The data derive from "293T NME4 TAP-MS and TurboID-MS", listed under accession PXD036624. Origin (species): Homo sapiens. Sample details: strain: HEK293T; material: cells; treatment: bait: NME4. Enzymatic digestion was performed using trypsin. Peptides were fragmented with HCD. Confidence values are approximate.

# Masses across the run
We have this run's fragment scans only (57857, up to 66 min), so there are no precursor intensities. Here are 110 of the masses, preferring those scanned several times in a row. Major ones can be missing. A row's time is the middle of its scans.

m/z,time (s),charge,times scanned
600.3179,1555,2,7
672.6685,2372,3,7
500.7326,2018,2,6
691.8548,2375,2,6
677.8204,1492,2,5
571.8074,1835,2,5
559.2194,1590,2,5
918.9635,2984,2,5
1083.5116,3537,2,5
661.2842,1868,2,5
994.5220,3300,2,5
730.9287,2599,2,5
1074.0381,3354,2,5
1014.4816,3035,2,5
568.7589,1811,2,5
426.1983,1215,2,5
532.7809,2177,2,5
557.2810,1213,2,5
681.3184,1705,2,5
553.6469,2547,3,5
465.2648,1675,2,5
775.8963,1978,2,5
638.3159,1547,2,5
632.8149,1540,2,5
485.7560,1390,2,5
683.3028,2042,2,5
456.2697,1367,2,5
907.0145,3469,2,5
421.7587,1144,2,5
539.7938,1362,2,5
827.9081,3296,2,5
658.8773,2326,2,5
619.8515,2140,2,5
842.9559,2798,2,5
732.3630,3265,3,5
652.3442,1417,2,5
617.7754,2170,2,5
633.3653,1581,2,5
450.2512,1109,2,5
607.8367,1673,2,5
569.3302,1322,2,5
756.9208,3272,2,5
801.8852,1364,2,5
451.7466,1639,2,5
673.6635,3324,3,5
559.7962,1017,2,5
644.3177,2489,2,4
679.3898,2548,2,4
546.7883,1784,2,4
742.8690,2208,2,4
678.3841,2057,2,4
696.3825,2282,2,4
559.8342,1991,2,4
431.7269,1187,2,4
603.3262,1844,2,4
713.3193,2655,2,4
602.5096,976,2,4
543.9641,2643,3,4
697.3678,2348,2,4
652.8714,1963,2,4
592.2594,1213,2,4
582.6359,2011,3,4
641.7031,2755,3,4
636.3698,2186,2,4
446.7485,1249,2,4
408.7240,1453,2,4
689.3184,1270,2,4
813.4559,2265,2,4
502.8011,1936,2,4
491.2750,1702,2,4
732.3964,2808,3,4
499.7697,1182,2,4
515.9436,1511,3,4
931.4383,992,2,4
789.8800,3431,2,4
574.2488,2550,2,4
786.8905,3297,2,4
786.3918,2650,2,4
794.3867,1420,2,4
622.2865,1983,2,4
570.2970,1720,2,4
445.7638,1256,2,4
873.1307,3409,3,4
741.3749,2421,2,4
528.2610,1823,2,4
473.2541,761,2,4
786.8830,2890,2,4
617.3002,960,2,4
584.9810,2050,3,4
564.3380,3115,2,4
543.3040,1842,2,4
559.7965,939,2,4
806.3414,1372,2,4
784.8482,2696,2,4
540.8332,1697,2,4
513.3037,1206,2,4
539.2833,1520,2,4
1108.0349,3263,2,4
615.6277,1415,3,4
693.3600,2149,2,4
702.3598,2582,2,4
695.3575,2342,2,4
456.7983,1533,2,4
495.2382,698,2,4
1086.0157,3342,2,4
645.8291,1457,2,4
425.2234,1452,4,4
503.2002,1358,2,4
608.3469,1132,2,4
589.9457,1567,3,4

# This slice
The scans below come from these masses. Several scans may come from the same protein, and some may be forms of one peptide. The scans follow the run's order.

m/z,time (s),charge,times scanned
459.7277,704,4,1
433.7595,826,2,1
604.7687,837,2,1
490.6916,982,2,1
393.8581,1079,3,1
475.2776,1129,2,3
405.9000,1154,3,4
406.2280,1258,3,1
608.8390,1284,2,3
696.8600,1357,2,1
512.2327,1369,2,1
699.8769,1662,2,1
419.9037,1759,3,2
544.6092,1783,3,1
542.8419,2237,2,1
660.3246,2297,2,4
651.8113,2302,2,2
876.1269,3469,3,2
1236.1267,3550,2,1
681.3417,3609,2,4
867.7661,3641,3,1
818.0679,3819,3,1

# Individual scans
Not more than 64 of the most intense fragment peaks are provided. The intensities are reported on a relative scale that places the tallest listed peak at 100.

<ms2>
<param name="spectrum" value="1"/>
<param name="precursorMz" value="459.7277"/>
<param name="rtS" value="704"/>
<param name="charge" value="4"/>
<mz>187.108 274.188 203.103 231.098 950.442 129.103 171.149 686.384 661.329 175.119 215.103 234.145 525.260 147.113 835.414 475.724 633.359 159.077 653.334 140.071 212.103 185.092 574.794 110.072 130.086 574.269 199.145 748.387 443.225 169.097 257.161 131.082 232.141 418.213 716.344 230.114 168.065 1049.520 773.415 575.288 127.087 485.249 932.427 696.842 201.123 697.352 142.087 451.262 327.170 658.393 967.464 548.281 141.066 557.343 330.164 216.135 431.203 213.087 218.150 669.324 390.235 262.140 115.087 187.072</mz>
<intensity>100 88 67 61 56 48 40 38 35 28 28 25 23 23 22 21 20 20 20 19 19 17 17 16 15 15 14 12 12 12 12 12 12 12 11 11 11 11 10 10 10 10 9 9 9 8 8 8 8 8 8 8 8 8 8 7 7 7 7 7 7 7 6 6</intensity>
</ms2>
Peptide: DVASAAPEKAENPAGHGSK, 99%
Protein: Polymerase delta-interacting protein 2 (POLDIP2, Q9Y2S7)
Peaks accounted for: 110.072 (imm(H)), 129.103 (y1-H2O), 130.086 (y1-NH3), 147.113 (y1), 187.108 (a2), 212.103 (int ASA-H2O), 215.103 (b2), 216.135 (y2-H2O), 230.114 (int ASA), 234.145 (y2), 327.170 (y7^2), 443.225 (int KAEN), 475.724 (y10-NH3^2), 485.249 (y5), 548.281 (y11^2), 653.334 (y7), 661.329 (y13^2), 669.324 (int PEKAEN), 696.842 (y14^2), 950.442 (y10-NH3), 967.464 (y10)

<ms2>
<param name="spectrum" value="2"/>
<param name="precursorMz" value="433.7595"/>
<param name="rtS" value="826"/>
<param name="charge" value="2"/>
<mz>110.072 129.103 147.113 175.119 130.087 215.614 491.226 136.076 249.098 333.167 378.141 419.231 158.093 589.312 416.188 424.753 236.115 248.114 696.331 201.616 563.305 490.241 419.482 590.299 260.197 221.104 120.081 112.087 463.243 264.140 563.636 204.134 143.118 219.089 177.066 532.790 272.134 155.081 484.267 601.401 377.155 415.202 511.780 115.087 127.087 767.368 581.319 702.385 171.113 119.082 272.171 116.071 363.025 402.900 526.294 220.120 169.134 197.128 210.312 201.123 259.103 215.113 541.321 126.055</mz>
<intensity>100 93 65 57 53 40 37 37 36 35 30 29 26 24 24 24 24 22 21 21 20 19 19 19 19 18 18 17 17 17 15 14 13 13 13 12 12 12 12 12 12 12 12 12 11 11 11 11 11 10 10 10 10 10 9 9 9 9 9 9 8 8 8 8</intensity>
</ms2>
Peptide: QHEIVLK, 98%
Protein: Nuclear pore complex protein Nup133 (NUP133, Q8WUM0)
Peaks accounted for: 110.072 (imm(H)), 129.103 (y1-H2O), 130.087 (y1-NH3), 147.113 (y1), 248.114 (b2-H2O), 249.098 (b2-NH3), 260.197 (y2), 377.155 (b3-H2O), 378.141 (b3-NH3), 424.753 (precursor-H2O^2), 490.241 (b4-H2O), 491.226 (b4-NH3), 589.312 (b5-H2O), 590.299 (b5-NH3), 601.401 (y5), 702.385 (b6-H2O)

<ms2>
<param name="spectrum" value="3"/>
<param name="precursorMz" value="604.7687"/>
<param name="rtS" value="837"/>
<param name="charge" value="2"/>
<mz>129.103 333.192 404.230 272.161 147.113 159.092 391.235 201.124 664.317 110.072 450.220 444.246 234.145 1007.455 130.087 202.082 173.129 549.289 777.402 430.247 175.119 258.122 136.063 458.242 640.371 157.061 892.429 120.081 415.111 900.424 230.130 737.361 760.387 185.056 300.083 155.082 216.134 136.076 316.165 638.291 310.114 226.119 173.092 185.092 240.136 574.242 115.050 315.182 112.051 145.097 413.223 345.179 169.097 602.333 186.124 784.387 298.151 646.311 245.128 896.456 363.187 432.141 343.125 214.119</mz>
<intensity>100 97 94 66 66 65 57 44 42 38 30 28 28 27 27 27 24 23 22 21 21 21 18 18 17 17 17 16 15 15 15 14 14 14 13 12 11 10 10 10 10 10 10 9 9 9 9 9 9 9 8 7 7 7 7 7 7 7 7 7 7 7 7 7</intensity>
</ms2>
Peptide: SNDDLDVSESK, 99%
Protein: NAD-dependent protein deacetylase sirtuin-1 (SIRT1, Q96EB6)
Peaks accounted for: 129.103 (y1-H2O), 130.087 (y1-NH3), 147.113 (y1), 185.056 (b2-NH3), 202.082 (b2), 216.134 (y2-H2O), 234.145 (y2), 300.083 (b3-NH3), 345.179 (y3-H2O), 363.187 (y3), 415.111 (b4-NH3), 432.141 (b4), 450.220 (y4), 549.289 (y5), 646.311 (y6-H2O), 664.317 (y6), 777.402 (y7), 892.429 (y8), 1007.455 (y9)

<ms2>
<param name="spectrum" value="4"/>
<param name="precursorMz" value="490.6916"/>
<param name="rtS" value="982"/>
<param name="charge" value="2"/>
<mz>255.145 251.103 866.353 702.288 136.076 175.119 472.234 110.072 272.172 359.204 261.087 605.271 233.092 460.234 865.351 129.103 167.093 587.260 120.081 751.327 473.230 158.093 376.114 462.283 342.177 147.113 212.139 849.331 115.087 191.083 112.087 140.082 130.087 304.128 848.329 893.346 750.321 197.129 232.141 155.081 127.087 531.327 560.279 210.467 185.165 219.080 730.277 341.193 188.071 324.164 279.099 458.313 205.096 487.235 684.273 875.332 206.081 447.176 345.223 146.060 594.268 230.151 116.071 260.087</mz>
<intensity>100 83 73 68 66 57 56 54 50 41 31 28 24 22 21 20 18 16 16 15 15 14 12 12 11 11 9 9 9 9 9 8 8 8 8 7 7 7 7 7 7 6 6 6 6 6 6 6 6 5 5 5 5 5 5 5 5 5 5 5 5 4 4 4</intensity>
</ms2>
Peptide: unknown

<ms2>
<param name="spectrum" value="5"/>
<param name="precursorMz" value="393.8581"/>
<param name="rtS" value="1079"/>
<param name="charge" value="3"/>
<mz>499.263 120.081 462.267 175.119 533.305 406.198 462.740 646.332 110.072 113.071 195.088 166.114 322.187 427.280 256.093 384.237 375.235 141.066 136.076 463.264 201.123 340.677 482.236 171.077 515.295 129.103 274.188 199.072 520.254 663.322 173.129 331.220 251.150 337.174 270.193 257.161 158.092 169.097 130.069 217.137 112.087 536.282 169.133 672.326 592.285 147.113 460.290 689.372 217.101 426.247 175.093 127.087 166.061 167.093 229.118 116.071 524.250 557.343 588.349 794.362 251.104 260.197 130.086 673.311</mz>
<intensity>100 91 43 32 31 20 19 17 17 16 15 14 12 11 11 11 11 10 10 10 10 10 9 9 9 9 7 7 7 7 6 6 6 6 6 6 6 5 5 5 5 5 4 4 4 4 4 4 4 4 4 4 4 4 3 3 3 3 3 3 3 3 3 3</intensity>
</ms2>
Peptide: (+26.02)-GGDLMAYDRR, 85%; else none of these, 15%
Protein: Heterogeneous nuclear ribonucleoprotein K (HNRNPK, P61978)
Peaks accounted for: 112.087 (imm(R-NH3)), 113.071 (a2), 136.076 (imm(Y)), 141.066 (b2), 158.092 (y1-NH3), 166.114 (y2^2), 175.119 (y1), 256.093 (b3), 331.220 (y2), 340.677 (y5^2), 406.198 (y6^2), 462.740 (y7^2), 520.254 (y8^2), 592.285 (y4-NH3), 663.322 (y5-NH3), 794.362 (y6-NH3)

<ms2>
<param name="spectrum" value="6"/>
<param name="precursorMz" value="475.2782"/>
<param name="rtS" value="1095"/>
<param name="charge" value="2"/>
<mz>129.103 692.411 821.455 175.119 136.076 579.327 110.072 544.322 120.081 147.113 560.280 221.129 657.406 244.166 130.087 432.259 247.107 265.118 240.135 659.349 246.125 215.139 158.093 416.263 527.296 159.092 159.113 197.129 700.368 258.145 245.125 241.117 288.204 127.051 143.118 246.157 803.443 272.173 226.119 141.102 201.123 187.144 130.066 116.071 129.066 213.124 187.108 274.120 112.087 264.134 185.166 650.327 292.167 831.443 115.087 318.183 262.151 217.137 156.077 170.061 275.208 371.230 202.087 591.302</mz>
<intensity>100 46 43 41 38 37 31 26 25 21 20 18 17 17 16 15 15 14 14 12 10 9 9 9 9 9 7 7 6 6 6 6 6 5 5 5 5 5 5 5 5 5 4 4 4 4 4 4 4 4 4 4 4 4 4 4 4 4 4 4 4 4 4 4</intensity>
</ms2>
Peptide: KEIFGISR, 99%
Protein: Bifunctional ligase/repressor BirA (birA, P06709, Escherichia coli), a common contaminant
Peaks accounted for: 112.087 (imm(R-NH3)), 120.081 (imm(F)), 158.093 (y1-NH3), 175.119 (y1), 240.135 (b2-H2O), 241.117 (b2-NH3), 245.125 (y2-NH3), 258.145 (b2), 262.151 (y2), 318.183 (int IFG), 371.230 (b3), 432.259 (y4), 579.327 (y5), 692.411 (y6), 803.443 (y7-H2O), 821.455 (y7)

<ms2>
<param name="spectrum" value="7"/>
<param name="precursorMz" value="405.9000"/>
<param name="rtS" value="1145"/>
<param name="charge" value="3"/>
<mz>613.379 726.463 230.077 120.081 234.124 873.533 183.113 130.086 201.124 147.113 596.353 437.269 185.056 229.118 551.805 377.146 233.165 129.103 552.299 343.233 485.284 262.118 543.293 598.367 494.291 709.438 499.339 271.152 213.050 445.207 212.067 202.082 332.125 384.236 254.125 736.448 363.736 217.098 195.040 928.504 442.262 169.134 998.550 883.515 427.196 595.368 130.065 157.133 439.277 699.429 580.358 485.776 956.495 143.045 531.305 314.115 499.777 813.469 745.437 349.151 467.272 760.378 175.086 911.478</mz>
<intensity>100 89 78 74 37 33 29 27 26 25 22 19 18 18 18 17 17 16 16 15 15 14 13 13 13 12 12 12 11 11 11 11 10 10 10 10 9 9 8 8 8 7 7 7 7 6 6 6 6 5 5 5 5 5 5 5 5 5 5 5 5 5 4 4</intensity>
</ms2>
Peptide: LDNFINRPVK, 99%
Protein: Bifunctional ligase/repressor BirA (birA, P06709, Escherichia coli), a common contaminant
Peaks accounted for: 120.081 (imm(F)), 129.103 (y1-H2O), 130.086 (y1-NH3), 147.113 (y1), 201.124 (a2), 202.082 (int DN-CO), 229.118 (b2), 230.077 (int DN), 234.124 (int NF-CO), 262.118 (int NF), 271.152 (int NR), 343.233 (y3), 363.736 (y6^2), 377.146 (int DNF), 384.236 (int INR), 437.269 (y7^2), 467.272 (int NRPV), 485.776 (y8-NH3^2), 494.291 (y8^2), 499.339 (y4), 531.305 (int FINR), 543.293 (y9-NH3^2), 551.805 (y9^2), 596.353 (y5-NH3), 613.379 (y5), 709.438 (y6-NH3), 726.463 (y6), 873.533 (y7)

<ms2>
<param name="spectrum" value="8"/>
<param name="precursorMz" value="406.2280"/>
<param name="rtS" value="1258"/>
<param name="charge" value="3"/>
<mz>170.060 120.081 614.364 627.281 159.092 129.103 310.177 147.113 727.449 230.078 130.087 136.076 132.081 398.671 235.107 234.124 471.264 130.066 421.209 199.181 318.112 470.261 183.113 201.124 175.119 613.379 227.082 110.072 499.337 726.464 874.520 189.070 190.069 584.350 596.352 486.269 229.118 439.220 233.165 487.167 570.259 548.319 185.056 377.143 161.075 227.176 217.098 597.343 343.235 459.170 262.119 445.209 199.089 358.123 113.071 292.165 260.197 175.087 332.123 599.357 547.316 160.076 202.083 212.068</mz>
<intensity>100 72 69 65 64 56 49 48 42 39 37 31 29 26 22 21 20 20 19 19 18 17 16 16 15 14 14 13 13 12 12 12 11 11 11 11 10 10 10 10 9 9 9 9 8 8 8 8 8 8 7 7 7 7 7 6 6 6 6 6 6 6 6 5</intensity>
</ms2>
Compared with scan 7, the neutral mass is about 0.98 Da heavier. The peaks in common include scan 7's b2, y1, y3 and y4. Moved by the same mass: that scan's y5 to 614.364, y6 to 727.449, y7 to 874.520.
Peptide: LDNFIN(+0.98)RPVK, 95%
Protein: Bifunctional ligase/repressor BirA (birA, P06709, Escherichia coli), a common contaminant
Peaks accounted for: 120.081 (imm(F)), 129.103 (y1-H2O), 130.087 (y1-NH3), 147.113 (y1), 201.124 (a2), 229.118 (b2), 343.235 (y3), 486.269 (y8-NH3^2), 499.337 (y4), 597.343 (y5-NH3), 614.364 (y5), 727.449 (y6), 874.520 (y7)

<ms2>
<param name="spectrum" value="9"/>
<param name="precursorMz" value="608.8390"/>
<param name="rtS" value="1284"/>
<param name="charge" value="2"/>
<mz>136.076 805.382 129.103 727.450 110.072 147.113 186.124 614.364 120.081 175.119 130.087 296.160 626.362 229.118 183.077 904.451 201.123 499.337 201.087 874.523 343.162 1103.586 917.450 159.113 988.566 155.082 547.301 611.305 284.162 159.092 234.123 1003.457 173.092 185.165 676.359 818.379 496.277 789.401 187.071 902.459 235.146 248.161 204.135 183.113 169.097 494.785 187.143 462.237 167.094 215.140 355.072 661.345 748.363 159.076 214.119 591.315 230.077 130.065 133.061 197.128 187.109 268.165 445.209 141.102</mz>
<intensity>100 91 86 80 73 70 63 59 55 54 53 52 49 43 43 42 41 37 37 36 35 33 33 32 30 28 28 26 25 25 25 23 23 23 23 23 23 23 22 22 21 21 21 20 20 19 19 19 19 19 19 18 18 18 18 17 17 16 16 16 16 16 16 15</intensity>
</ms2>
Same neutral mass as scan 8, in a different charge state and at about the same time. Shared peaks include scan 8's b2, y1, y4, y5, y6 and y7.
Peptide: LDNFIN(+0.98)RPVK, 99%
Protein: Bifunctional ligase/repressor BirA (birA, P06709, Escherichia coli), a common contaminant
Peaks accounted for: 120.081 (imm(F)), 129.103 (y1-H2O), 130.087 (y1-NH3), 147.113 (y1), 201.123 (a2), 229.118 (b2), 343.162 (b3), 494.785 (y8^2), 499.337 (y4), 614.364 (y5), 727.450 (y6), 874.523 (y7), 988.566 (y8), 1103.586 (y9)

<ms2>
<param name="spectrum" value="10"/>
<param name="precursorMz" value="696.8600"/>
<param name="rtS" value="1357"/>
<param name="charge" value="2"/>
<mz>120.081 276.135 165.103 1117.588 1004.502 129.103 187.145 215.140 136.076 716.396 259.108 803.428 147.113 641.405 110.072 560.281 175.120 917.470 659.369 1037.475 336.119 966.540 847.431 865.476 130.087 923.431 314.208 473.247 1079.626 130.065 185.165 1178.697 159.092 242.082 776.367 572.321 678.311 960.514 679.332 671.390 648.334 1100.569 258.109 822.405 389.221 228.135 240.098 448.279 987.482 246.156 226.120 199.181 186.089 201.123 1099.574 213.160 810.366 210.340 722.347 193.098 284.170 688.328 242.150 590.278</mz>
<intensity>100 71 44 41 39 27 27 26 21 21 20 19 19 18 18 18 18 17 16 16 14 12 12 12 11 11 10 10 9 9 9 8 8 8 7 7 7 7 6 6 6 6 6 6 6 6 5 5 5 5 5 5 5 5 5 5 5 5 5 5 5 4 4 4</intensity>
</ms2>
Peptide: FQLSNSGPNSTIK, 99%
Protein: Extended synaptotagmin-2 (ESYT2, A0FGR8)
Peaks accounted for: 120.081 (imm(F)), 129.103 (y1-H2O), 130.087 (y1-NH3), 147.113 (y1), 201.123 (int LS), 242.150 (int QL), 259.108 (b2-NH3), 276.135 (b2), 389.221 (b3), 448.279 (y4), 659.369 (y6), 716.396 (y7), 803.428 (y8), 917.470 (y9), 987.482 (y10-NH3), 1004.502 (y10), 1099.574 (y11-H2O), 1100.569 (y11-NH3), 1117.588 (y11)
Looks chimeric with: TIVITSHPGQIVK, 2+, precursor 696.91. Ions: 215.140 (b2), 314.208 (b3), 966.540 (y9), 1079.626 (y10), 1178.697 (y11)

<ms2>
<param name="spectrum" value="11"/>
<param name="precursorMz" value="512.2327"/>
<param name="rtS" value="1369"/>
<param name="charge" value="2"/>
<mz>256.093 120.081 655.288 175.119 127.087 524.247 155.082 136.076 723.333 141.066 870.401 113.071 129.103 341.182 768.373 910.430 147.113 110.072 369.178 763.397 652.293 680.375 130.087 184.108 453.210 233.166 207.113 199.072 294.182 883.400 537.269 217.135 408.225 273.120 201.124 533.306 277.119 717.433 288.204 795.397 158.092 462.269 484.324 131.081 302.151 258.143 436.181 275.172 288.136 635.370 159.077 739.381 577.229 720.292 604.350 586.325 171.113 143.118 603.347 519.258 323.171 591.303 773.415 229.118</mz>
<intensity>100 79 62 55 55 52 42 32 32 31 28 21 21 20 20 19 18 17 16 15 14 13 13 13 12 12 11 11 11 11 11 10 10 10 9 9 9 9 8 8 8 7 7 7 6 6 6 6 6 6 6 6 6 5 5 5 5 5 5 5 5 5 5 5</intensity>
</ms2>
Against scan 5, this peptide measures about 156.10 Da lighter. The peaks in common include scan 5's b2, b3 and y1.
Peptide: (+26.02)-GGDLMAYDR, 90%
Protein: Heterogeneous nuclear ribonucleoprotein K (HNRNPK, P61978)
Peaks accounted for: 113.071 (a2), 136.076 (imm(Y)), 141.066 (b2), 158.092 (y1-NH3), 175.119 (y1), 201.124 (int DL-CO), 229.118 (int DL), 256.093 (b3), 273.120 (y2-NH3), 341.182 (a4), 369.178 (b4), 436.181 (y3-NH3), 453.210 (y3), 524.247 (y4), 655.288 (y5), 768.373 (y6), 883.400 (y7)

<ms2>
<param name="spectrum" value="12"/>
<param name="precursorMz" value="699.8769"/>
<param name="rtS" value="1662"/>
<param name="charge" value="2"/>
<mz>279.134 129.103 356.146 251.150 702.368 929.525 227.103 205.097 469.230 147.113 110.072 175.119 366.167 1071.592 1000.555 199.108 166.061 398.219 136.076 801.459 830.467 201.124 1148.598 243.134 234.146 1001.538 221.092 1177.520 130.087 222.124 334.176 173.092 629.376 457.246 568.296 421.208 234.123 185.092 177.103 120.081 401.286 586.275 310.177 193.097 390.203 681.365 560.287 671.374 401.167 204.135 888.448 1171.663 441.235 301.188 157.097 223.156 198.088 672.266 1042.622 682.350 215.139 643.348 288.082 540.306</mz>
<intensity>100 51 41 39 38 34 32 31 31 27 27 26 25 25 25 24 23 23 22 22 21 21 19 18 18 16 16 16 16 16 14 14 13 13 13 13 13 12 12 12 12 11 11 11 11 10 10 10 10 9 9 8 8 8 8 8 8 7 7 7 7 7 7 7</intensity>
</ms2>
Peptide: IHFIEAQDLQGK, 90%
Protein: Extended synaptotagmin-2 (ESYT2, A0FGR8)
Peaks accounted for: 110.072 (imm(H)), 120.081 (imm(F)), 129.103 (y1-H2O), 130.087 (y1-NH3), 147.113 (y1), 204.135 (y2), 223.156 (a2), 251.150 (b2), 398.219 (b3), 469.230 (b8-NH3^2), 888.448 (y8), 1001.538 (y9), 1148.598 (y10)

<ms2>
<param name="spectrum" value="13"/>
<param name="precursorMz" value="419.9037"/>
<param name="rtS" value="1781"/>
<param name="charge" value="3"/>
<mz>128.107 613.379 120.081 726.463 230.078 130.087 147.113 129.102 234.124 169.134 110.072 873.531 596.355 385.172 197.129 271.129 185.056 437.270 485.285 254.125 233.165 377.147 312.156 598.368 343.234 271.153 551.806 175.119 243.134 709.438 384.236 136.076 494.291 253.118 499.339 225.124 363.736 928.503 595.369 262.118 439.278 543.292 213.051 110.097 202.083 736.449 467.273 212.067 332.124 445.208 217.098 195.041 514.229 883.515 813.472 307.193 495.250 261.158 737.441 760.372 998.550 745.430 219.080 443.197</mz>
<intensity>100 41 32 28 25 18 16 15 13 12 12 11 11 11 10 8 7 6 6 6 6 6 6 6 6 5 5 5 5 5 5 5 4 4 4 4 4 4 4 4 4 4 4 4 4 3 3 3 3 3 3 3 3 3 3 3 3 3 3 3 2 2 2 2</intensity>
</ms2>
Relative to scan 7, this peptide measures about 42.01 Da heavier. The peaks in common include scan 7's y4, y5, y6, y6^2, y7, y7^2, y8^2 and y9^2. Shifted by that mass: scan 7's b2 to 271.129.
Peptide: (+42.01)-LDNFINRPVK, 90%
Protein: Bifunctional ligase/repressor BirA (birA, P06709, Escherichia coli), a common contaminant
Peaks accounted for: 120.081 (imm(F)), 128.107 (a1), 129.102 (y1-H2O), 130.087 (y1-NH3), 147.113 (y1), 169.134 (int PV-CO), 197.129 (int PV), 202.083 (int DN-CO), 230.078 (int DN), 234.124 (int NF-CO), 243.134 (a2), 253.118 (b2-H2O), 262.118 (int NF), 271.129 (b2), 271.153 (int NR), 307.193 (y5^2), 343.234 (y3), 363.736 (y6^2), 377.147 (int DNF), 384.236 (int INR), 385.172 (b3), 437.270 (y7^2), 467.273 (int NRPV), 494.291 (y8^2), 499.339 (y4), 514.229 (b4-H2O), 543.292 (y9-NH3^2), 551.806 (y9^2), 596.355 (y5-NH3), 613.379 (y5), 709.438 (y6-NH3), 726.463 (y6), 873.531 (y7)

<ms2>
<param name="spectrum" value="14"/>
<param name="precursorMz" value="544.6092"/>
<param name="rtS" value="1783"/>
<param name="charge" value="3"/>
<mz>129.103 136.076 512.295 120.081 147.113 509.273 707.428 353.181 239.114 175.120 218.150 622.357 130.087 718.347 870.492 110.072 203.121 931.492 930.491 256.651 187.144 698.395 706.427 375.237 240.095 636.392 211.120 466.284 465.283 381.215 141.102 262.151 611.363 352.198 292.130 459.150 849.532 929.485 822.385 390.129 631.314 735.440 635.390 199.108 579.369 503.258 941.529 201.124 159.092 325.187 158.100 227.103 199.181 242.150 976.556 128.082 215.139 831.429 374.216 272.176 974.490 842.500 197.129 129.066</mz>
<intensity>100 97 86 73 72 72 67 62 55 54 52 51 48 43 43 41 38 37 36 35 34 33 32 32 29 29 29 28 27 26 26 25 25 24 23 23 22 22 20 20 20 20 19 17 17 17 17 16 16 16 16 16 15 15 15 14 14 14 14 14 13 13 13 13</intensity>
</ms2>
Peptide: AQIEEAGFSSVSHIR with an M+1 precursor, 25%; else AQ(+0.98)IEEAGFSSVSHIR, 20%; else none of these, 55%
Either deamidation, or the instrument picked a heavier isotope.
Protein: Myomegalin (PDE4DIP, Q5VU43), if the peptide is right
Peaks accounted for (first sequence): 110.072 (imm(H)), 120.081 (imm(F)), 175.120 (y1), 256.651 (y4^2), 512.295 (y4), 611.363 (y5), 698.395 (y6)

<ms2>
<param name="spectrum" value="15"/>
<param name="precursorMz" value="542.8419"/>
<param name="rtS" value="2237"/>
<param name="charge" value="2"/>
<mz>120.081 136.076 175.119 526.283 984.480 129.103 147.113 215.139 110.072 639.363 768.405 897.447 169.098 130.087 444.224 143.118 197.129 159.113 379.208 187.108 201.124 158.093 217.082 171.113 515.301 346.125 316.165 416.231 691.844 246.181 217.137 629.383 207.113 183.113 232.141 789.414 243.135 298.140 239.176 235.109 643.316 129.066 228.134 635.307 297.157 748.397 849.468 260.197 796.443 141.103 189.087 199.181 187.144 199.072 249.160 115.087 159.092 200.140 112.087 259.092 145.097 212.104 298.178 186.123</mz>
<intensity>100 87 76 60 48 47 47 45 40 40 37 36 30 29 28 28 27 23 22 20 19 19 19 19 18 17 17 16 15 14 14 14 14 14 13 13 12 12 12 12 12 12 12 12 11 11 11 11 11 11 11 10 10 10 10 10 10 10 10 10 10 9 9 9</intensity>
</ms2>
Peptide: not identified

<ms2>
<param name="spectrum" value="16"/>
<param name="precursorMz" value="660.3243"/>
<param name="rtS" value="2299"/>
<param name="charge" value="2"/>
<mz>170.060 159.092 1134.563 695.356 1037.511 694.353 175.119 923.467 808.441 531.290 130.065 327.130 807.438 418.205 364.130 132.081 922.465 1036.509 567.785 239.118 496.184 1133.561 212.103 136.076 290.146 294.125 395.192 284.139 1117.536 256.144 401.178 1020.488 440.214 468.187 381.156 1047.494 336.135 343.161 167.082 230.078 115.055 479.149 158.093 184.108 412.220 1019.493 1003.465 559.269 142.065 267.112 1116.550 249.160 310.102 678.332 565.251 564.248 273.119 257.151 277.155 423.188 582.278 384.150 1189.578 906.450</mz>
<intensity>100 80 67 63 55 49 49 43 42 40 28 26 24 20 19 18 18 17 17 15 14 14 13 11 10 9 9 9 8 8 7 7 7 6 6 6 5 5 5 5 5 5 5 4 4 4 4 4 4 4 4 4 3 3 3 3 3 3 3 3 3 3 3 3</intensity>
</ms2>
Peptide: WPNDLYLQDR, 99%
Protein: Bifunctional ligase/repressor BirA (birA, P06709, Escherichia coli), a common contaminant
Peaks accounted for: 136.076 (imm(Y)), 158.093 (y1-NH3), 159.092 (imm(W)), 175.119 (y1), 256.144 (a2), 273.119 (y2-NH3), 284.139 (b2), 290.146 (y2), 327.130 (int PND), 343.161 (int NDL), 381.156 (b3-NH3), 401.178 (y3-NH3), 418.205 (y3), 440.214 (int PNDL), 496.184 (b4-NH3), 531.290 (y4), 694.353 (y5), 807.438 (y6), 922.465 (y7), 1036.509 (y8), 1133.561 (y9)

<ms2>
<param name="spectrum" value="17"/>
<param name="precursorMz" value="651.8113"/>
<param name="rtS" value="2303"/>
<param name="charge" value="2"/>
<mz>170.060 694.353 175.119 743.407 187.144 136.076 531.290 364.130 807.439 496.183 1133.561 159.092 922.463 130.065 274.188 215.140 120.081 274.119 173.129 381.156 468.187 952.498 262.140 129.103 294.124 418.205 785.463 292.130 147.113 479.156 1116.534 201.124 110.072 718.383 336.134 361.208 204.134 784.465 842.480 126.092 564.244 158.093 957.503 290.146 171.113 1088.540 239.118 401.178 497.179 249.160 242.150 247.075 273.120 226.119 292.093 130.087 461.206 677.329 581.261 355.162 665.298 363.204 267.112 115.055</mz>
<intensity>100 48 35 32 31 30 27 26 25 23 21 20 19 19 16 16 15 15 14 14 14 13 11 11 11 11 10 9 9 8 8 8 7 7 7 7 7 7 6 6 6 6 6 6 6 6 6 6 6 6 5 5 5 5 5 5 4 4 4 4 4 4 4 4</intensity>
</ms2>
Peptide: unknown

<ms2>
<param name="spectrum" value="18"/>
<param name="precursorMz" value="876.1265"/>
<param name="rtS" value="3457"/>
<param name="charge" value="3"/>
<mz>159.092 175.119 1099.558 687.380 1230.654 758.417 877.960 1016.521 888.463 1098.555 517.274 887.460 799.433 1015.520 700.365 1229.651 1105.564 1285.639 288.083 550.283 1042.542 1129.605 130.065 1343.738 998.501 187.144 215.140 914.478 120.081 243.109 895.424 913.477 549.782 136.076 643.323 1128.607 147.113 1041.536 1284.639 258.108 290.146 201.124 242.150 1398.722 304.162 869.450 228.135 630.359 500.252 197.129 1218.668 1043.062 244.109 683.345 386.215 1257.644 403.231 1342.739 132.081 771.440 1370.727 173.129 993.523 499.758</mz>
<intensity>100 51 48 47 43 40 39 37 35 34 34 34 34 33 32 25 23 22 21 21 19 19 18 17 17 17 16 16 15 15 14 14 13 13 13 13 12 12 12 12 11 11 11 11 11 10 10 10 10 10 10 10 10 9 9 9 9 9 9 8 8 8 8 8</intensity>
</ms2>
Peptide: RVEESVVNQGWITLQEAGINLDR, 99%
Protein: Bifunctional ligase/repressor BirA (birA, P06709, Escherichia coli), a common contaminant
Peaks accounted for: 120.081 (b2-NH3^2), 159.092 (imm(W)), 175.119 (y1), 187.144 (int IT-CO), 197.129 (int IT-H2O), 215.140 (int IT), 228.135 (int IN), 242.150 (int LQ), 243.109 (int NQ), 244.109 (int GW), 258.108 (int QE), 290.146 (y2), 403.231 (y3), 500.252 (y4-NH3), 517.274 (y4), 549.782 (b10^2), 630.359 (y5), 683.345 (b6-NH3), 687.380 (y6), 700.365 (b6), 758.417 (y7), 771.440 (a7), 799.433 (b7), 869.450 (y8-H2O), 887.460 (y8), 888.463 (y8 isotope), 913.477 (b8), 914.478 (y16^2), 998.501 (y9-NH3), 1015.520 (y9), 1016.521 (y9 isotope), 1041.536 (b9), 1098.555 (b10), 1128.607 (y10), 1229.651 (y11), 1284.639 (b11), 1342.739 (y12)

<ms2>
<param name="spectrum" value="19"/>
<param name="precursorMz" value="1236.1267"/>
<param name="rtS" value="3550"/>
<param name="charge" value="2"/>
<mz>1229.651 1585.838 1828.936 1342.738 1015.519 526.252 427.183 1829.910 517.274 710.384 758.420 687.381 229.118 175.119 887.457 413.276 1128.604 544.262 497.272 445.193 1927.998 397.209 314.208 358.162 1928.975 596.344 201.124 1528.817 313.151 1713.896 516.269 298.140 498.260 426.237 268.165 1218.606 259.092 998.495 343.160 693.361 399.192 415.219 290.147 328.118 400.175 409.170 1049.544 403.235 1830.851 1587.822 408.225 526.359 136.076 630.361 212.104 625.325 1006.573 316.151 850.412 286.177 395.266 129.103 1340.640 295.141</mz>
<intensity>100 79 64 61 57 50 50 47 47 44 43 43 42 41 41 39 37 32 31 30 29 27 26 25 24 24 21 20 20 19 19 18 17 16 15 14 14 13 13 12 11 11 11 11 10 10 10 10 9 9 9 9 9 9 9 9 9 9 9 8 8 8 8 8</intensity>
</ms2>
Relative to scan 18, the neutral mass is about 155.12 Da lighter. Recurring here: that scan's y5, y6, y7, y8, y9, y10, y11 and y12.
Peptide: VEESVVN(+0.98)QGWITLQEAGINLDR, 98%
Protein: Bifunctional ligase/repressor BirA (birA, P06709, Escherichia coli), a common contaminant
Peaks accounted for: 175.119 (y1), 201.124 (a2), 229.118 (b2), 259.092 (int EE), 268.165 (int SVV-H2O), 286.177 (int SVV), 290.147 (y2), 298.140 (int ESV-H2O), 316.151 (int ESV), 343.160 (int VN(+0.98)Q), 358.162 (b3), 403.235 (y3), 415.219 (int ESVV), 427.183 (b4-H2O), 445.193 (b4), 516.269 (a5), 517.274 (y4), 526.252 (b5-H2O), 544.262 (b5), 625.325 (b6-H2O), 630.361 (y5), 687.381 (y6), 758.420 (y7), 887.457 (y8), 998.495 (y9-NH3), 1015.519 (y9), 1128.604 (y10), 1229.651 (y11), 1342.738 (y12), 1528.817 (y13), 1585.838 (y14), 1713.896 (y15), 1828.936 (y16), 1927.998 (y17)

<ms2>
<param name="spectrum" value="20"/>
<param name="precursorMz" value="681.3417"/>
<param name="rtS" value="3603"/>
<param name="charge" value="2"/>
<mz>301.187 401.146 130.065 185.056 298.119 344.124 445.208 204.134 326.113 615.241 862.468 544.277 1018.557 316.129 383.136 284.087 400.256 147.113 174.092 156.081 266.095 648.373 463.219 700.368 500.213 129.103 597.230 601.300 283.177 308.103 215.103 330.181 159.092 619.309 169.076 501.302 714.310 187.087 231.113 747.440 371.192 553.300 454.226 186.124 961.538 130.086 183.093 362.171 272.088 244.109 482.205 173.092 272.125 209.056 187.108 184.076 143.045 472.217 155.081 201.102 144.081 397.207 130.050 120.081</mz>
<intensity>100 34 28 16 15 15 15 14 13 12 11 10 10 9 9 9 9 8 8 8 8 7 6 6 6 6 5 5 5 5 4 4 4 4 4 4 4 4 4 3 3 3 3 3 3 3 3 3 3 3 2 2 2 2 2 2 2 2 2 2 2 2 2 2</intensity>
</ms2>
Peptide: (+42.01)-DWGVDVFTVPGK, 85%; else none of these, 15%
Protein: Bifunctional ligase/repressor BirA (birA, P06709, Escherichia coli), a common contaminant
Peaks accounted for: 120.081 (imm(F)), 129.103 (y1-H2O), 130.050 (a1), 130.086 (y1-NH3), 147.113 (y1), 155.081 (int PG), 159.092 (imm(W)), 186.124 (y2-H2O), 187.108 (y2-NH3), 204.134 (y2), 215.103 (int VD), 244.109 (int WG), 272.125 (int GVD), 283.177 (y3-H2O), 301.187 (y3), 316.129 (a2), 326.113 (b2-H2O), 344.124 (b2), 362.171 (int DVF), 371.192 (int GVDV), 383.136 (b3-H2O), 400.256 (y4), 401.146 (b3), 463.219 (int DVFT), 472.217 (a4), 482.205 (b4-H2O), 500.213 (b4), 501.302 (y5), 597.230 (b5-H2O), 615.241 (b5), 648.373 (y6), 714.310 (b6), 747.440 (y7), 862.468 (y8), 961.538 (y9), 1018.557 (y10)

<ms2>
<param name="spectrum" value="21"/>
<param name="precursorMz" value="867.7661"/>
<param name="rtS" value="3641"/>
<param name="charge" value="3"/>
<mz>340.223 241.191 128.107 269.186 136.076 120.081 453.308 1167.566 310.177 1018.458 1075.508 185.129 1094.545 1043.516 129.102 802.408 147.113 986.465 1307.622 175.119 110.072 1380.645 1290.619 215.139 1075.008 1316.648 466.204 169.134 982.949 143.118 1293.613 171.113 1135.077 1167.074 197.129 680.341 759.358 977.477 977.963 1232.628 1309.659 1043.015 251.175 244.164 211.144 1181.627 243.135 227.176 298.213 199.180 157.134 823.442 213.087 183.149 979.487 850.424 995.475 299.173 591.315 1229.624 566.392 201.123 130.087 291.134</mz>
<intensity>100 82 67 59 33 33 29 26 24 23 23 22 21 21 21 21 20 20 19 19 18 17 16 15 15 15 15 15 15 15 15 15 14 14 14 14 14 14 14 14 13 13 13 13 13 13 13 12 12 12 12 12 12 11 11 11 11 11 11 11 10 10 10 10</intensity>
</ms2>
Peptide: (+42.01)-LIALLANGEFHSGEQLGETLGM(+15.99)SR, 85%; else none of these, 15%
Protein: Bifunctional ligase/repressor BirA (birA, P06709, Escherichia coli), a common contaminant
Peaks accounted for: 110.072 (imm(H)), 120.081 (imm(F)), 128.107 (a1), 143.118 (int LG-CO), 157.134 (int IA-CO), 171.113 (int LG), 175.119 (y1), 185.129 (int IA), 197.129 (int TL-H2O), 199.180 (int LL-CO), 215.139 (int TL), 227.176 (int LL), 241.191 (a2), 251.175 (b2-H2O), 269.186 (b2), 298.213 (int IAL), 299.173 (int LAN), 340.223 (b3), 453.308 (b4), 466.204 (y4), 566.392 (b5), 680.341 (y6), 759.358 (y14^2), 802.408 (y8-CH4SO), 979.487 (y9), 982.949 (y18^2), 986.465 (y19-CH4SO^2), 1018.458 (y19^2), 1075.008 (y20^2), 1075.508 (y20^2 isotope), 1167.074 (y22^2), 1167.566 (y22^2 isotope), 1293.613 (y12), 1316.648 (y13-CH4SO), 1380.645 (y13)

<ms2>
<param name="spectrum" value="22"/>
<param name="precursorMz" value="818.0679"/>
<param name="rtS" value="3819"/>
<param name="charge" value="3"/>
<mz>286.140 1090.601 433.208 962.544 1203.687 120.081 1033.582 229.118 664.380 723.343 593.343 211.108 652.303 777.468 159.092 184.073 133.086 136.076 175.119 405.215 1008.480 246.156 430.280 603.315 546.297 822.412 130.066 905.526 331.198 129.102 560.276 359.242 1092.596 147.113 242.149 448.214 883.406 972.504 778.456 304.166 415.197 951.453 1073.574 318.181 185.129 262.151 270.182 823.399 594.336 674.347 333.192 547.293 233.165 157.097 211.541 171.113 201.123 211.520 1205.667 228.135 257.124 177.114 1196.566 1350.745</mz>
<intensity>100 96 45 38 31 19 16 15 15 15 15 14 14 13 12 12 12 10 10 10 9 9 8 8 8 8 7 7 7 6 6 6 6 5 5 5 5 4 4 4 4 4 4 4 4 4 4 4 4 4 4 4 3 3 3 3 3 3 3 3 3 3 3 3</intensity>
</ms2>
Peptide: LAGADVVLGVEMTSTGEVAGFGESR, 90%
Protein: Multifunctional protein CAD (CAD, P27708)
Peaks accounted for: 120.081 (imm(F)), 175.119 (y1), 185.129 (b2), 242.149 (b3), 262.151 (y2), 448.214 (y4), 652.303 (y6), 723.343 (y7), 778.456 (b9-H2O), 822.412 (y8), 951.453 (y9), 1008.480 (y10), 1196.566 (y12)

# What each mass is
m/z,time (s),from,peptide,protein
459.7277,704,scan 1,DVASAAPEKAENPAGHGSK,POLDIP2
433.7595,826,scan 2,QHEIVLK,NUP133
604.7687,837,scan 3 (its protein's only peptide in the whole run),SNDDLDVSESK,SIRT1 (rests on one peptide)
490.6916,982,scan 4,no label,-
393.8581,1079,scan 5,(+26.02)-GGDLMAYDRR,HNRNPK
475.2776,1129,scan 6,KEIFGISR,"birA of Escherichia coli, a contaminant"
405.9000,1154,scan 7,LDNFINRPVK,"birA of Escherichia coli, a contaminant"
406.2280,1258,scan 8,LDNFIN(+0.98)RPVK,"birA of Escherichia coli, a contaminant"
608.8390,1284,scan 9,LDNFIN(+0.98)RPVK,"birA of Escherichia coli, a contaminant"
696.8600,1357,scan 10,FQLSNSGPNSTIK,ESYT2
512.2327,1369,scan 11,(+26.02)-GGDLMAYDR,HNRNPK
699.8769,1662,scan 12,IHFIEAQDLQGK,ESYT2
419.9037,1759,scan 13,(+42.01)-LDNFINRPVK,"birA of Escherichia coli, a contaminant"
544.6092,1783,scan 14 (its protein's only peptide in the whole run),AQIEEAGFSSVSHIR with an M+1 precursor (only a guess),"PDE4DIP, if the peptide is right (rests on one peptide)"
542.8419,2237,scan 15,no label,-
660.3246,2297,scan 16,WPNDLYLQDR,"birA of Escherichia coli, a contaminant"
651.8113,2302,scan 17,no label,-
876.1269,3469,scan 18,RVEESVVNQGWITLQEAGINLDR,"birA of Escherichia coli, a contaminant"
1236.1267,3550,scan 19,VEESVVN(+0.98)QGWITLQEAGINLDR,"birA of Escherichia coli, a contaminant"
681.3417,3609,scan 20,(+42.01)-DWGVDVFTVPGK,"birA of Escherichia coli, a contaminant"
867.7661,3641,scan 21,(+42.01)-LIALLANGEFHSGEQLGETLGM(+15.99)SR,"birA of Escherichia coli, a contaminant"
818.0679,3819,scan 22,LAGADVVLGVEMTSTGEVAGFGESR,CAD

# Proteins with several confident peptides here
- Scans 5 and 11: 2 peptides of Heterogeneous nuclear ribonucleoprotein K (HNRNPK, P61978). These scans cover residues 317-326 of its 463 residues.
- Scans 6, 7, 8, 9, 13, 16, 18, 19, 20 and 21: 7 peptides of Bifunctional ligase/repressor BirA (birA, P06709, Escherichia coli), a common contaminant. These scans cover residues 10-33, 45-56, 173-182, 213-235, 268-277 and 283-290 of its 321 residues.
- Scans 10 and 12: 2 peptides of Extended synaptotagmin-2 (ESYT2, A0FGR8). These scans cover residues 389-400 and 635-647 of its 921 residues.